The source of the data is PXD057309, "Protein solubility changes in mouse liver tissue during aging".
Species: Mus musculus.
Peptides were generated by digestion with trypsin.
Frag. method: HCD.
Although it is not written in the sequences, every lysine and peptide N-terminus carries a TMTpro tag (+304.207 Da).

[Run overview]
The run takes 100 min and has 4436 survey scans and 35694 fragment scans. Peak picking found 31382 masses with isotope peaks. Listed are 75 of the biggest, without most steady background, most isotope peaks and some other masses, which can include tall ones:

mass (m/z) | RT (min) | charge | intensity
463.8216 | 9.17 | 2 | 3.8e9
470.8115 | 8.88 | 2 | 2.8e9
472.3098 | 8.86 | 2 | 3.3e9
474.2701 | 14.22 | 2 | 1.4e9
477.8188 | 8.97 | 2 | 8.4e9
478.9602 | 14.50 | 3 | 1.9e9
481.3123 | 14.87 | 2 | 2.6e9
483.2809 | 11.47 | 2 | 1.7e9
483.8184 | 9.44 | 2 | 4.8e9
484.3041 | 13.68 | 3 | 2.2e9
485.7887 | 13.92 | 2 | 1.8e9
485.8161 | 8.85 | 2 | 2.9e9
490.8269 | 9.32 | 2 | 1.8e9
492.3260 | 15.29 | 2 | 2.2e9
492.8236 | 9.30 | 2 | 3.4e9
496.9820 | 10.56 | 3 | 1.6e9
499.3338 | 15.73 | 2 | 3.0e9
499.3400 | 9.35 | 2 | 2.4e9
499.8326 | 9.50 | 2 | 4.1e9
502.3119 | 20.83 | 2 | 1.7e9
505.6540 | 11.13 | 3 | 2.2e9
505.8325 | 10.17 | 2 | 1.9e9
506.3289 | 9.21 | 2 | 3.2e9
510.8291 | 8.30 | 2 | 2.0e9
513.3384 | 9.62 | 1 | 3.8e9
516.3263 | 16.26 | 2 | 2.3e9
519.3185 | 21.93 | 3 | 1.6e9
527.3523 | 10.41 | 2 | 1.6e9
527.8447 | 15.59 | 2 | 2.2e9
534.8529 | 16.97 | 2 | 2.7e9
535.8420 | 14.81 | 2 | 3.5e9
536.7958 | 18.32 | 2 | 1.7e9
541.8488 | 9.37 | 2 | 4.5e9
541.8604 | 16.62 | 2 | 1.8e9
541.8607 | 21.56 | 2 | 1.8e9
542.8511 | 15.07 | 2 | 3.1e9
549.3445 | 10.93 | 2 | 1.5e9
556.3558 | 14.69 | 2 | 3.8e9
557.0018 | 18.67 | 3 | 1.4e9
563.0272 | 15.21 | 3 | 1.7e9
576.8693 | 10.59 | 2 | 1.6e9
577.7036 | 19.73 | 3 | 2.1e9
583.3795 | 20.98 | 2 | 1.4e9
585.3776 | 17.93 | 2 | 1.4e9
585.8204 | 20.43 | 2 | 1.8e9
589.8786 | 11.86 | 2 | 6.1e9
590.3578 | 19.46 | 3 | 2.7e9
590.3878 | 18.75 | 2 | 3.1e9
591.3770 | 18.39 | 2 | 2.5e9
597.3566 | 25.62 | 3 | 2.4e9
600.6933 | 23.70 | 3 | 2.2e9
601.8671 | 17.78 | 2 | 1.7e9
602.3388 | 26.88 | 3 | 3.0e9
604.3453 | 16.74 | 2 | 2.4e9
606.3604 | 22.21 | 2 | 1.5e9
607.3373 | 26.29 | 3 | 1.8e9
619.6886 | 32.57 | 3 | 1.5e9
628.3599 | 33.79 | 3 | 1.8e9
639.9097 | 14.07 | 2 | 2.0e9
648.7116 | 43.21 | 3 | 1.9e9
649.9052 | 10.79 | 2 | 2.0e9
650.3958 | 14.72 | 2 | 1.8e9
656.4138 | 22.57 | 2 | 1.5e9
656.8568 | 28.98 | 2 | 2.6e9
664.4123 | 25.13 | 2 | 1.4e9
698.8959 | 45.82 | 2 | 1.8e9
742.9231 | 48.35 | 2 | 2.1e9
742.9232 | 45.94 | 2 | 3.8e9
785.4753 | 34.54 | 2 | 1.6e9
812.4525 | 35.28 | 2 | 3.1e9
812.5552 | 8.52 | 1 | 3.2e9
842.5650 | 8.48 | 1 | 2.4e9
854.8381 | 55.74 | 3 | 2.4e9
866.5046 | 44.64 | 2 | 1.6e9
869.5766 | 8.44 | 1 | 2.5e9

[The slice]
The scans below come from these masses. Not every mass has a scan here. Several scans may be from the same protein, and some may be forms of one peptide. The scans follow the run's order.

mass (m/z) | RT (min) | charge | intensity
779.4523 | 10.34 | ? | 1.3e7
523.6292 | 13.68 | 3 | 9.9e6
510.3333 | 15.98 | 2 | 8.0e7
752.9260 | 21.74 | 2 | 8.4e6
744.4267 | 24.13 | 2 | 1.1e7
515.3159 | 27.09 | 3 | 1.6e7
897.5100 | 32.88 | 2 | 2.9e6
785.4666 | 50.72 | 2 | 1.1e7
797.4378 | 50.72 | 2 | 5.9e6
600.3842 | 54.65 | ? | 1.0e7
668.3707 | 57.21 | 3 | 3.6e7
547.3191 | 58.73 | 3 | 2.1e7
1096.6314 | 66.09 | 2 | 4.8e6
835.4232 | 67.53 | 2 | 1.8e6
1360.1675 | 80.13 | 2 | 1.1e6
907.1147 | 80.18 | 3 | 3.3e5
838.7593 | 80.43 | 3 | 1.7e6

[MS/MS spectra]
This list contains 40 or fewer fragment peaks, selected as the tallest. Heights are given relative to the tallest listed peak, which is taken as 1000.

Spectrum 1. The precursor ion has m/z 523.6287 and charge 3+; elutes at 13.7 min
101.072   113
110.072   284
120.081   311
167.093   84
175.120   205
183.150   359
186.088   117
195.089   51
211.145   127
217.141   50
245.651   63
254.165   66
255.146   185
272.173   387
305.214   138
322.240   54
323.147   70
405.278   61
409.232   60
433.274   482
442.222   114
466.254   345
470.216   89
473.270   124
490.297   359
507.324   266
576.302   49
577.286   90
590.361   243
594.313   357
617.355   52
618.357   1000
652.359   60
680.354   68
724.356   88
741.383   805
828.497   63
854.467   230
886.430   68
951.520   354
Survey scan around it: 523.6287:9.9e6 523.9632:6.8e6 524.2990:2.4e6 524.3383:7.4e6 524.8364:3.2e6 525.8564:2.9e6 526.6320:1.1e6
Fragment annotation: 175.120 (y1+), 272.173 (y2+), 409.232 (y3+), 466.254 (y4+), 594.313 (y5+), 741.383 (y6+), 854.467 (y7+), 951.520 (y8+), 433.274 (b1+), 490.297 (b2+), 618.357 (b3+), 828.497 (b5+), 255.146 (y2-NH3+), 577.286 (y5-NH3+), 724.356 (y6-NH3+), 473.270 (b2-NH3+), 405.278 (a1+), 590.361 (a3+), 167.093 (internal-GH-CO), 183.150 (internal-PL-CO), 186.088 (internal-GQ), 195.089 (internal-GH), 211.145 (internal-PL), 323.147 (internal-QGH), 470.216 (internal-FQGH), 680.354 (internal-PLFQGH), 101.072 (imm Q), 110.072 (imm H), 120.081 (imm F), 305.214 (cleaved tag)
Match: QGQPLFQGHPR (confident)
Protein: Collagen alpha-5(VI) chain (Col6a5, A6H584)

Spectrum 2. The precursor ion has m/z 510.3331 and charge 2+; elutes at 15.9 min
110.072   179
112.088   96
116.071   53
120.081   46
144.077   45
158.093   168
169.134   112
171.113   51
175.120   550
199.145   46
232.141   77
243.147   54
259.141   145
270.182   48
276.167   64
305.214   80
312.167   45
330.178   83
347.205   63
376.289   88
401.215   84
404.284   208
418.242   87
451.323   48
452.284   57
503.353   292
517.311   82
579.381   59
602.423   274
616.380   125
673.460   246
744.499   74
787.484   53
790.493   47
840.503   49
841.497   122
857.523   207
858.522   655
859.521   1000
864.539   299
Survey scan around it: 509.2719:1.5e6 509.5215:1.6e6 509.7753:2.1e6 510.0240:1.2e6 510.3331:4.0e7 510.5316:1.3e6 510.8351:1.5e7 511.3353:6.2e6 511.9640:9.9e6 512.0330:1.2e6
Fragment annotation: 175.120 (y1+), 276.167 (y2+), 347.205 (y3+), 418.242 (y4+), 517.311 (y5+), 616.380 (y6+), 404.284 (b1+), 503.353 (b2+), 602.423 (b3+), 673.460 (b4+), 744.499 (b5+), 158.093 (y1-NH3+), 259.141 (y2-NH3+), 330.178 (y3-NH3+), 401.215 (y4-NH3+), 376.289 (a1+), 171.113 (internal-VA), 199.145 (internal-VV), 270.182 (internal-VVA), 112.088 (imm R-NH3), 305.214 (cleaved tag)
Match: VVVAATR (confident)
Protein: Nicastrin (Ncstn, P57716)

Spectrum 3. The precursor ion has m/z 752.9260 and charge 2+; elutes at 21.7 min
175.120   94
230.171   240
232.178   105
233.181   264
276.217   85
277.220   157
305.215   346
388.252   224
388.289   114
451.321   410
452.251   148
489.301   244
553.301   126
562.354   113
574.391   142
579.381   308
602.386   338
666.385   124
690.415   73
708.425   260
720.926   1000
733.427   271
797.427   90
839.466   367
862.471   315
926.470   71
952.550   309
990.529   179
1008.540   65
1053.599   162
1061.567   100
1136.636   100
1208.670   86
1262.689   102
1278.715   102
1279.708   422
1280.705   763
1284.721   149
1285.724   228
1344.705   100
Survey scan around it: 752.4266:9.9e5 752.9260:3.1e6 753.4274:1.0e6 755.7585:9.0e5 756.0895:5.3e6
Fragment annotation: 451.321 (y1+), 579.381 (y2+), 708.425 (y3+), 839.466 (y4+), 952.550 (y5+), 1053.599 (y6+), 452.251 (b1+), 553.301 (b2+), 666.385 (b3+), 797.427 (b4+), 926.470 (b5+), 562.354 (y2-NH3+), 690.415 (y3-H2O+), 489.301 (b2-CH4SO+), 602.386 (b3-CH4SO+), 733.427 (b4-CH4SO+), 862.471 (b5-CH4SO+), 990.529 (b6-CH4SO+), 720.926 (p-CH4SO++), 305.215 (cleaved tag)
Match: M(+15.99)TIMEQK (confident)
Protein: ATP-binding cassette sub-family D member 3 (Abcd3, P55096)

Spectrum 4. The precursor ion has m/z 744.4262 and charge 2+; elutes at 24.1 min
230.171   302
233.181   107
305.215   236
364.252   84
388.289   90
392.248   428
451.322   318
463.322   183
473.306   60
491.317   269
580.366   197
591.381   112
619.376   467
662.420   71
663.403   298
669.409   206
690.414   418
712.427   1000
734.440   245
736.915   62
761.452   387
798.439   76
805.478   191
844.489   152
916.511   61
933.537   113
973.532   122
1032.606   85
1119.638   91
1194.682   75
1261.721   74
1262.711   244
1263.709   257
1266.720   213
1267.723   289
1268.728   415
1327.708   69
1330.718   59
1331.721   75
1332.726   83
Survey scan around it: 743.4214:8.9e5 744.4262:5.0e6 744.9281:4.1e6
Fragment annotation: 451.322 (y1+), 580.366 (y2+), 798.439 (y4+), 392.248 (b1+), 491.317 (b2+), 619.376 (b3+), 690.414 (b4+), 761.452 (b5+), 663.403 (y3-CH4SO+), 734.440 (y4-CH4SO+), 805.478 (y5-CH4SO+), 933.537 (y6-CH4SO+), 1032.606 (y7-CH4SO+), 473.306 (b2-H2O+), 844.489 (b6-CH4SO+), 973.532 (b7-CH4SO+), 364.252 (a1+), 463.322 (a2+), 591.381 (a3+), 662.420 (a4+), 712.427 (p-CH4SO++), 305.215 (cleaved tag)
Match: SVQAAM(+15.99)EK (confident)
Protein: Delta(3,5)-Delta(2,4)-dienoyl-CoA isomerase, mitochondrial (Ech1, O35459)

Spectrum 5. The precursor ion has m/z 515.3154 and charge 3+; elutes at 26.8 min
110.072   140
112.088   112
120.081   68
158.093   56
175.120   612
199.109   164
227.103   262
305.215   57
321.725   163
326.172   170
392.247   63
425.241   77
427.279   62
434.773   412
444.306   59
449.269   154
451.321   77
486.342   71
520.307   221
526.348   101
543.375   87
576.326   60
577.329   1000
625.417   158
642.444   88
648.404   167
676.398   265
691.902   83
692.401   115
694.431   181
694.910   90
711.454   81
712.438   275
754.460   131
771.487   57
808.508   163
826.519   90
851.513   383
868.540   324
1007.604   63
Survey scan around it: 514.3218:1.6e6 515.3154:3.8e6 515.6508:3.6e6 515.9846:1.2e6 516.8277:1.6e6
Fragment annotation: 175.120 (y1+), 444.306 (y3+), 543.375 (y4+), 642.444 (y5+), 321.725 (y5++), 771.487 (y6+), 868.540 (y7+), 434.773 (y7++), 392.247 (b1+), 449.269 (b2+), 520.307 (b3+), 577.329 (b4+), 676.398 (b5+), 158.093 (y1-NH3+), 427.279 (y3-NH3+), 526.348 (y4-NH3+), 625.417 (y5-NH3+), 754.460 (y6-NH3+), 851.513 (y7-NH3+), 1007.604 (y9-NH3+), 648.404 (a5+), 199.109 (internal-PE-CO), 227.103 (internal-PE), 326.172 (internal-VPE), 425.241 (internal-VPEV), 694.431 (internal-PEVVLR), 112.088 (imm R-NH3), 305.215 (cleaved tag)
Match: SGAGVPEVVLRR (confident)
Protein: Nicastrin (Ncstn, P57716)

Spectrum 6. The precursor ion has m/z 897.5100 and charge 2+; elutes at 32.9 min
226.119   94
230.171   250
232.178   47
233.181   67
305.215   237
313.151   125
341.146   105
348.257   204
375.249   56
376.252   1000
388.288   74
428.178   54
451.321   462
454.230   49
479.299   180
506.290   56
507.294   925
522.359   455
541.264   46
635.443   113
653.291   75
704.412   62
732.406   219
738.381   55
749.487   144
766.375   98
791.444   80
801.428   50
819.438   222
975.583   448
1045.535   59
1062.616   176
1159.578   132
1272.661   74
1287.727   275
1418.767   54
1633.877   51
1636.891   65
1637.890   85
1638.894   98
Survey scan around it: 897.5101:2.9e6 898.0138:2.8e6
Fragment annotation: 451.321 (y1+), 522.359 (y2+), 635.443 (y3+), 749.487 (y4+), 975.583 (y6+), 1062.616 (y7+), 1287.727 (y9+), 1418.767 (y10+), 376.252 (b1+), 507.294 (b2+), 732.406 (b4+), 819.438 (b5+), 1045.535 (b7+), 1159.578 (b8+), 1272.661 (b9+), 801.428 (b5-H2O+), 348.257 (a1+), 479.299 (a2+), 704.412 (a4+), 791.444 (a5+), 226.119 (internal-PQ), 313.151 (internal-PQS), 341.146 (internal-PEN), 428.178 (internal-SPEN), 454.230 (internal-PENI), 653.291 (internal-PQSPEN), 305.215 (cleaved tag)
Match: AMPQSPENIAK (confident)
Protein: Intermembrane lipid transfer protein VPS13C (Vps13c, Q8BX70)

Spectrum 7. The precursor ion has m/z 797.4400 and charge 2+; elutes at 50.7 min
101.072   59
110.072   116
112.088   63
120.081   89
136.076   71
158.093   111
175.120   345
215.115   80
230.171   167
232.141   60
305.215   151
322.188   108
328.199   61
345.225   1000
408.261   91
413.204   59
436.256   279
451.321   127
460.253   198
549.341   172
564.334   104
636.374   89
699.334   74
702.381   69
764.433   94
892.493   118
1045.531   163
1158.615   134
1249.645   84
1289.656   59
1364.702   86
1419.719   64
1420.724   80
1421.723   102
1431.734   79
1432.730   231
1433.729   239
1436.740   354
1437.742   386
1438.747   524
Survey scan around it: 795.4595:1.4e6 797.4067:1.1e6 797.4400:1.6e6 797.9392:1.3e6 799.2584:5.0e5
Fragment annotation: 175.120 (y1+), 232.141 (y2+), 345.225 (y3+), 460.253 (y4+), 702.381 (y6+), 1045.531 (y9+), 1158.615 (y10+), 436.256 (b1+), 549.341 (b2+), 636.374 (b3+), 764.433 (b4+), 892.493 (b5+), 1249.645 (b8+), 158.093 (y1-NH3+), 215.115 (y2-NH3+), 328.199 (y3-NH3+), 408.261 (a1+), 101.072 (imm Q), 112.088 (imm R-NH3), 305.215 (cleaved tag)
Match: MISQQLEDLGR (confident)
Protein: Utrophin (Utrn, E9Q6R7)

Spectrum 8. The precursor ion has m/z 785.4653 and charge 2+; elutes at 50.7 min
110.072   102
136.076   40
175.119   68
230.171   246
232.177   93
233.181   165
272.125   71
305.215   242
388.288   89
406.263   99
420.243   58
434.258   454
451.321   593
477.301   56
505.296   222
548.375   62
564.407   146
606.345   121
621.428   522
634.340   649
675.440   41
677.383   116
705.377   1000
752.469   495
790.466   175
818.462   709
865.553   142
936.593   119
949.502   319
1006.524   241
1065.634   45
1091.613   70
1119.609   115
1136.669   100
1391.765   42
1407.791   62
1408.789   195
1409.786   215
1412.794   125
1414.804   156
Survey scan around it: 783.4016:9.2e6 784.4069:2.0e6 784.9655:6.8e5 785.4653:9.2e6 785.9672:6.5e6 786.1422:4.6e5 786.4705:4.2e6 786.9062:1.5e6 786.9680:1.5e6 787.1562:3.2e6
Fragment annotation: 451.321 (y1+), 564.407 (y2+), 621.428 (y3+), 752.469 (y4+), 865.553 (y5+), 936.593 (y6+), 1065.634 (y7+), 1136.669 (y8+), 434.258 (b1+), 505.296 (b2+), 634.340 (b3+), 705.377 (b4+), 818.462 (b5+), 949.502 (b6+), 1006.524 (b7+), 1119.609 (b8+), 406.263 (a1+), 477.301 (a2+), 606.345 (a3+), 677.383 (a4+), 790.466 (a5+), 1091.613 (a8+), 272.125 (internal-AEA), 305.215 (cleaved tag)
Match: EAEAIMGLK (confident)
Protein: Ecotropic viral integration site 5 protein (Evi5, P97366)

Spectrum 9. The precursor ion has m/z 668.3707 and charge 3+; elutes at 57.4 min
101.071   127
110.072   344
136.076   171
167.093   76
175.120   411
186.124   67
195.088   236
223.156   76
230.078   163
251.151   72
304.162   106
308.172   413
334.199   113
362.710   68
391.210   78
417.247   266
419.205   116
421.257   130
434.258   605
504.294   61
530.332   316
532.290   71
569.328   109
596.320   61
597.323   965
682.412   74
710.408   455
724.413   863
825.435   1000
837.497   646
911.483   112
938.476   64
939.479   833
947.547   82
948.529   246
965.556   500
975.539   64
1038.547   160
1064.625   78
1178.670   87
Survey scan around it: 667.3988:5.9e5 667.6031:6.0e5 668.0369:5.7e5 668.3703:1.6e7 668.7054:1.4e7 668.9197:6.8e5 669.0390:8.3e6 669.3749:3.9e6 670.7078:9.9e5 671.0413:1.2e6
Fragment annotation: 175.120 (y1+), 304.162 (y2+), 417.247 (y3+), 530.332 (y4+), 334.199 (y5++), 724.413 (y6+), 362.710 (y6++), 837.497 (y7+), 965.556 (y8+), 1064.625 (y9+), 1178.670 (y10+), 434.258 (b1+), 597.323 (b2+), 710.408 (b3+), 825.435 (b4+), 939.479 (b5+), 1038.547 (b6+), 947.547 (y8-H2O+), 948.529 (y8-NH3+), 569.328 (a2+), 682.412 (a3+), 911.483 (a5+), 167.093 (internal-GH-CO), 195.088 (internal-GH), 223.156 (internal-HI-CO), 230.078 (internal-DN), 251.151 (internal-HI), 308.172 (internal-LGH), 421.257 (internal-LGHI), 101.071 (imm Q), 110.072 (imm H), 136.076 (imm Y)
Match: EYLDNVQLGHILER (confident)
Protein: ATP-binding cassette sub-family D member 3 (Abcd3, P55096)

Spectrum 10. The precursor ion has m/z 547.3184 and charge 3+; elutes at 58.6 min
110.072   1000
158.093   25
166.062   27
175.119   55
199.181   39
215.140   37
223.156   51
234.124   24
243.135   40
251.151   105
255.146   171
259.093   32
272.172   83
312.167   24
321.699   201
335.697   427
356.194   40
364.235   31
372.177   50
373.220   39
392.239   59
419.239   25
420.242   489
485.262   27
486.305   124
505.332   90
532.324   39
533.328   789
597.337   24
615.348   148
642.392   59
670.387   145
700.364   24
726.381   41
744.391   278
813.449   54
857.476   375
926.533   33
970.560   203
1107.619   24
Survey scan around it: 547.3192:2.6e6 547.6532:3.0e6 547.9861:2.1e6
Fragment annotation: 175.119 (y1+), 272.172 (y2+), 373.220 (y3+), 486.305 (y4+), 615.348 (y5+), 744.391 (y6+), 857.476 (y7+), 970.560 (y8+), 1107.619 (y9+), 420.242 (b1+), 533.328 (b2+), 670.387 (b3+), 335.697 (b3++), 392.239 (b4++), 158.093 (y1-NH3+), 255.146 (y2-NH3+), 356.194 (y3-NH3+), 597.337 (y5-H2O+), 726.381 (y6-H2O+), 505.332 (a2+), 642.392 (a3+), 215.140 (internal-IT), 223.156 (internal-LH-CO), 243.135 (internal-LE), 251.151 (internal-LH), 259.093 (internal-EE), 364.235 (internal-LHL), 372.177 (internal-LEE), 485.262 (internal-LLEE), 110.072 (imm H)
Match: DLHLLEEITPR (confident)
Protein: Utrophin (Utrn, E9Q6R7)

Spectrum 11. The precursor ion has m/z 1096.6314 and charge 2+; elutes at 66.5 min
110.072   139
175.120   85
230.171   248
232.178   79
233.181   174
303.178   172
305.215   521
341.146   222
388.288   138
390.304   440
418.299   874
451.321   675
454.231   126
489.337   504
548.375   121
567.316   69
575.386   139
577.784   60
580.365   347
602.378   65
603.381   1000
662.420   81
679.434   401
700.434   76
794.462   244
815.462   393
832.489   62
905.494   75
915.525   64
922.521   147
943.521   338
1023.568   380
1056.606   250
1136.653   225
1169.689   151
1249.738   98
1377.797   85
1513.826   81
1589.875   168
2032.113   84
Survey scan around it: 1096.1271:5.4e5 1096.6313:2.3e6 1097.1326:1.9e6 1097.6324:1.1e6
Fragment annotation: 451.321 (y1+), 580.365 (y2+), 679.434 (y3+), 794.462 (y4+), 922.521 (y5+), 1023.568 (y6+), 1136.653 (y7+), 1249.738 (y8+), 1377.797 (y9+), 1589.875 (y11+), 418.299 (b1+), 489.337 (b2+), 603.381 (b3+), 700.434 (b4+), 815.462 (b5+), 943.521 (b6+), 1056.606 (b7+), 1169.689 (b8+), 1513.826 (b11+), 905.494 (y5-NH3+), 390.304 (a1+), 575.386 (a3+), 915.525 (a6+), 341.146 (internal-PDQ), 454.231 (internal-PDQL), 567.316 (internal-PDQLL), 305.215 (cleaved tag)
Match: IANPDQLLTQDVEK (confident)
Protein: ATP-binding cassette sub-family D member 3 (Abcd3, P55096)

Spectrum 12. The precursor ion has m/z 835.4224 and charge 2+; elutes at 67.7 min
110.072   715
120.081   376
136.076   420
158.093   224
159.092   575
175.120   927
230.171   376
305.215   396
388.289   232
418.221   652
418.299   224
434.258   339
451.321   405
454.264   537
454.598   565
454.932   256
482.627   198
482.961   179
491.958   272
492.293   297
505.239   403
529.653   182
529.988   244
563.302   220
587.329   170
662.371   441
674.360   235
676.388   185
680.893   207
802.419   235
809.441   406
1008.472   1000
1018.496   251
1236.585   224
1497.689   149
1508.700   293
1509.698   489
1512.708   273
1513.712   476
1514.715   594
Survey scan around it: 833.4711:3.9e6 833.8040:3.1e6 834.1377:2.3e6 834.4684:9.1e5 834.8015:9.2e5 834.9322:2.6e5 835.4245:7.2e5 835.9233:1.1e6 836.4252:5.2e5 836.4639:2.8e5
Fragment annotation: 175.120 (y1+), 418.221 (y3+), 1008.472 (y7+), 1236.585 (y9+), 434.258 (b1+), 662.371 (b3+), 809.441 (b4+), 158.093 (y1-NH3+), 120.081 (imm F), 159.092 (imm W), 305.215 (cleaved tag)
Match: ELDFWQEGWR (confident)
Protein: Presequence protease, mitochondrial (Pitrm1, Q8K411)

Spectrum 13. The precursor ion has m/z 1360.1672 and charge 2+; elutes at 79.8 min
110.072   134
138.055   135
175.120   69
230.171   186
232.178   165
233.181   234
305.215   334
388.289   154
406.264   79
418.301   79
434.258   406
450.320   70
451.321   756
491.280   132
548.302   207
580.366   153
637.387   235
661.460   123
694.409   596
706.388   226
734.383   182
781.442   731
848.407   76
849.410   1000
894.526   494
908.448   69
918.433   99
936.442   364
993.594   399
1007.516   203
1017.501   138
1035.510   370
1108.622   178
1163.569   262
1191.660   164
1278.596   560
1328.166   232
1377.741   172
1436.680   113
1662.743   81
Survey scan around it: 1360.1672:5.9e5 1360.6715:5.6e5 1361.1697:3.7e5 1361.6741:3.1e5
Fragment annotation: 451.321 (y1+), 580.366 (y2+), 637.387 (y3+), 694.409 (y4+), 781.442 (y5+), 894.526 (y6+), 993.594 (y7+), 1108.622 (y8+), 434.258 (b1+), 491.280 (b2+), 548.302 (b3+), 734.383 (b4+), 849.410 (b5+), 936.442 (b6+), 1035.510 (b7+), 1163.569 (b8+), 1278.596 (b9+), 1191.660 (y9-CH4SO+), 1377.741 (y10-CH4SO+), 918.433 (b6-H2O+), 1017.501 (b7-H2O+), 1662.743 (b12-CH4SO+), 406.264 (a1+), 706.388 (a4+), 908.448 (a6+), 1007.516 (a7+), 1328.166 (p-CH4SO++), 305.215 (cleaved tag)
Match: EGGWDSVQDWM(+15.99)DVLSGGEK (confident)
Protein: ATP-binding cassette sub-family D member 3 (Abcd3, P55096)

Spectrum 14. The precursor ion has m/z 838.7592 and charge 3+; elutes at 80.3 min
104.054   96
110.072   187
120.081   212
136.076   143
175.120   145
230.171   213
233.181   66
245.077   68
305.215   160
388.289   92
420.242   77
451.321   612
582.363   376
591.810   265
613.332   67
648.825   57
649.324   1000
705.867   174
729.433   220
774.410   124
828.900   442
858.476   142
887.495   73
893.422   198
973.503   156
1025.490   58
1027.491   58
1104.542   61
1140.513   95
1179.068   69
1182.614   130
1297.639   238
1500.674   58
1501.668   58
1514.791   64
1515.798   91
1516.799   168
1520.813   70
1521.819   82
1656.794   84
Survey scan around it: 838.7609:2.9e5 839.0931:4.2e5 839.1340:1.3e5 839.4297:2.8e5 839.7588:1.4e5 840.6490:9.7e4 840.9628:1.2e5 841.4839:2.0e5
Fragment annotation: 451.321 (y1+), 582.363 (y2+), 729.433 (y3+), 858.476 (y4+), 973.503 (y5+), 1104.542 (y6+), 420.242 (b1+), 1182.614 (b7+), 591.810 (b7++), 1297.639 (b8+), 649.324 (b8++), 705.867 (b9++), 1656.794 (b11+), 828.900 (b11++), 893.422 (b12++), 774.410 (b4-NH3+), 887.495 (b5-NH3+), 245.077 (internal-DE), 104.054 (imm M), 120.081 (imm F), 136.076 (imm Y), 305.215 (cleaved tag)
Match: DRSQLYDDLMDEFMK (confident)
Protein: NAD-dependent malic enzyme, mitochondrial (Me2, Q99KE1)

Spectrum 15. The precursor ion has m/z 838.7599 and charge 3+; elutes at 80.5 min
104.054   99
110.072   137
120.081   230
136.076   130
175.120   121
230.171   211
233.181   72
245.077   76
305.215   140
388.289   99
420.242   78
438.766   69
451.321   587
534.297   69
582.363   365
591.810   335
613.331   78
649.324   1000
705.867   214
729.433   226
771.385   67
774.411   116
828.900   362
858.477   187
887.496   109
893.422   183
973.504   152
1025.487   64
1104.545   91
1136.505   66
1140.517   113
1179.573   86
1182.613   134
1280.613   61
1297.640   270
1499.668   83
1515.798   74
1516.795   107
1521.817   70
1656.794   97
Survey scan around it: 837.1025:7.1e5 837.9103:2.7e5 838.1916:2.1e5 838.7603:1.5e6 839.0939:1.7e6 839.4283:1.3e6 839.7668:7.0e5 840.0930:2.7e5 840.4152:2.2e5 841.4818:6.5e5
Same precursor as scan 14 and at about the same time. Shared peaks include scan 14's b11++, b12++, y1+, y2+, y3+, y4+, y5+ and y6+.
Fragment annotation: 451.321 (y1+), 582.363 (y2+), 729.433 (y3+), 858.477 (y4+), 973.504 (y5+), 1104.545 (y6+), 420.242 (b1+), 534.297 (b6++), 1182.613 (b7+), 591.810 (b7++), 1297.640 (b8+), 649.324 (b8++), 705.867 (b9++), 771.385 (b10++), 1656.794 (b11+), 828.900 (b11++), 893.422 (b12++), 774.411 (b4-NH3+), 887.496 (b5-NH3+), 1280.613 (b8-NH3+), 245.077 (internal-DE), 104.054 (imm M), 120.081 (imm F), 136.076 (imm Y), 305.215 (cleaved tag)
Match: DRSQLYDDLMDEFMK (confident)
Protein: NAD-dependent malic enzyme, mitochondrial (Me2, Q99KE1)

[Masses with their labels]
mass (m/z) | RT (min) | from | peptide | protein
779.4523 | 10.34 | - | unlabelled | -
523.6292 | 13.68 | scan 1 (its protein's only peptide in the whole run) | QGQPLFQGHPR | Col6a5 (rests on one peptide)
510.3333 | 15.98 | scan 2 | VVVAATR | Ncstn
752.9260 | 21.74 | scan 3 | M(+15.99)TIMEQK | Abcd3
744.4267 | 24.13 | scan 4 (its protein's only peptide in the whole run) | SVQAAM(+15.99)EK | Ech1 (rests on one peptide)
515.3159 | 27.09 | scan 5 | SGAGVPEVVLRR | Ncstn
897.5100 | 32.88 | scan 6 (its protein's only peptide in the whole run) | AMPQSPENIAK | Vps13c (rests on one peptide)
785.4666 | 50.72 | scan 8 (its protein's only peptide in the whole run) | EAEAIMGLK | Evi5 (rests on one peptide)
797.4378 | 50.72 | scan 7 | MISQQLEDLGR | Utrn
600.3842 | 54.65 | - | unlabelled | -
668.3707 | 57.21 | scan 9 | EYLDNVQLGHILER | Abcd3
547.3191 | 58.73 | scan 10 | DLHLLEEITPR | Utrn
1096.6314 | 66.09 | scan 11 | IANPDQLLTQDVEK | Abcd3
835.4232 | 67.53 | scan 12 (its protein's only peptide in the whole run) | ELDFWQEGWR | Pitrm1 (rests on one peptide)
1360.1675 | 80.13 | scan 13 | EGGWDSVQDWM(+15.99)DVLSGGEK | Abcd3
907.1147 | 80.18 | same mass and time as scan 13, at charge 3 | EGGWDSVQDWM(+15.99)DVLSGGEK | Abcd3
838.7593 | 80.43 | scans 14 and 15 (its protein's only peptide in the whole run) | DRSQLYDDLMDEFMK | Me2 (rests on one peptide)

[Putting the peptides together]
- Scans 2 and 5: 2 peptides of Nicastrin (Ncstn, P57716). These scans cover residues 274-280 and 403-414 of its 708 residues.
- Scans 3, 9, 11 and 13: 4 peptides of ATP-binding cassette sub-family D member 3 (Abcd3, P55096). These scans cover residues 182-195, 254-260 and 544-576 of its 659 residues.
- Scans 7 and 10: 2 peptides of Utrophin (Utrn, E9Q6R7). These scans cover residues 782-792 and 1007-1017 of its 3430 residues.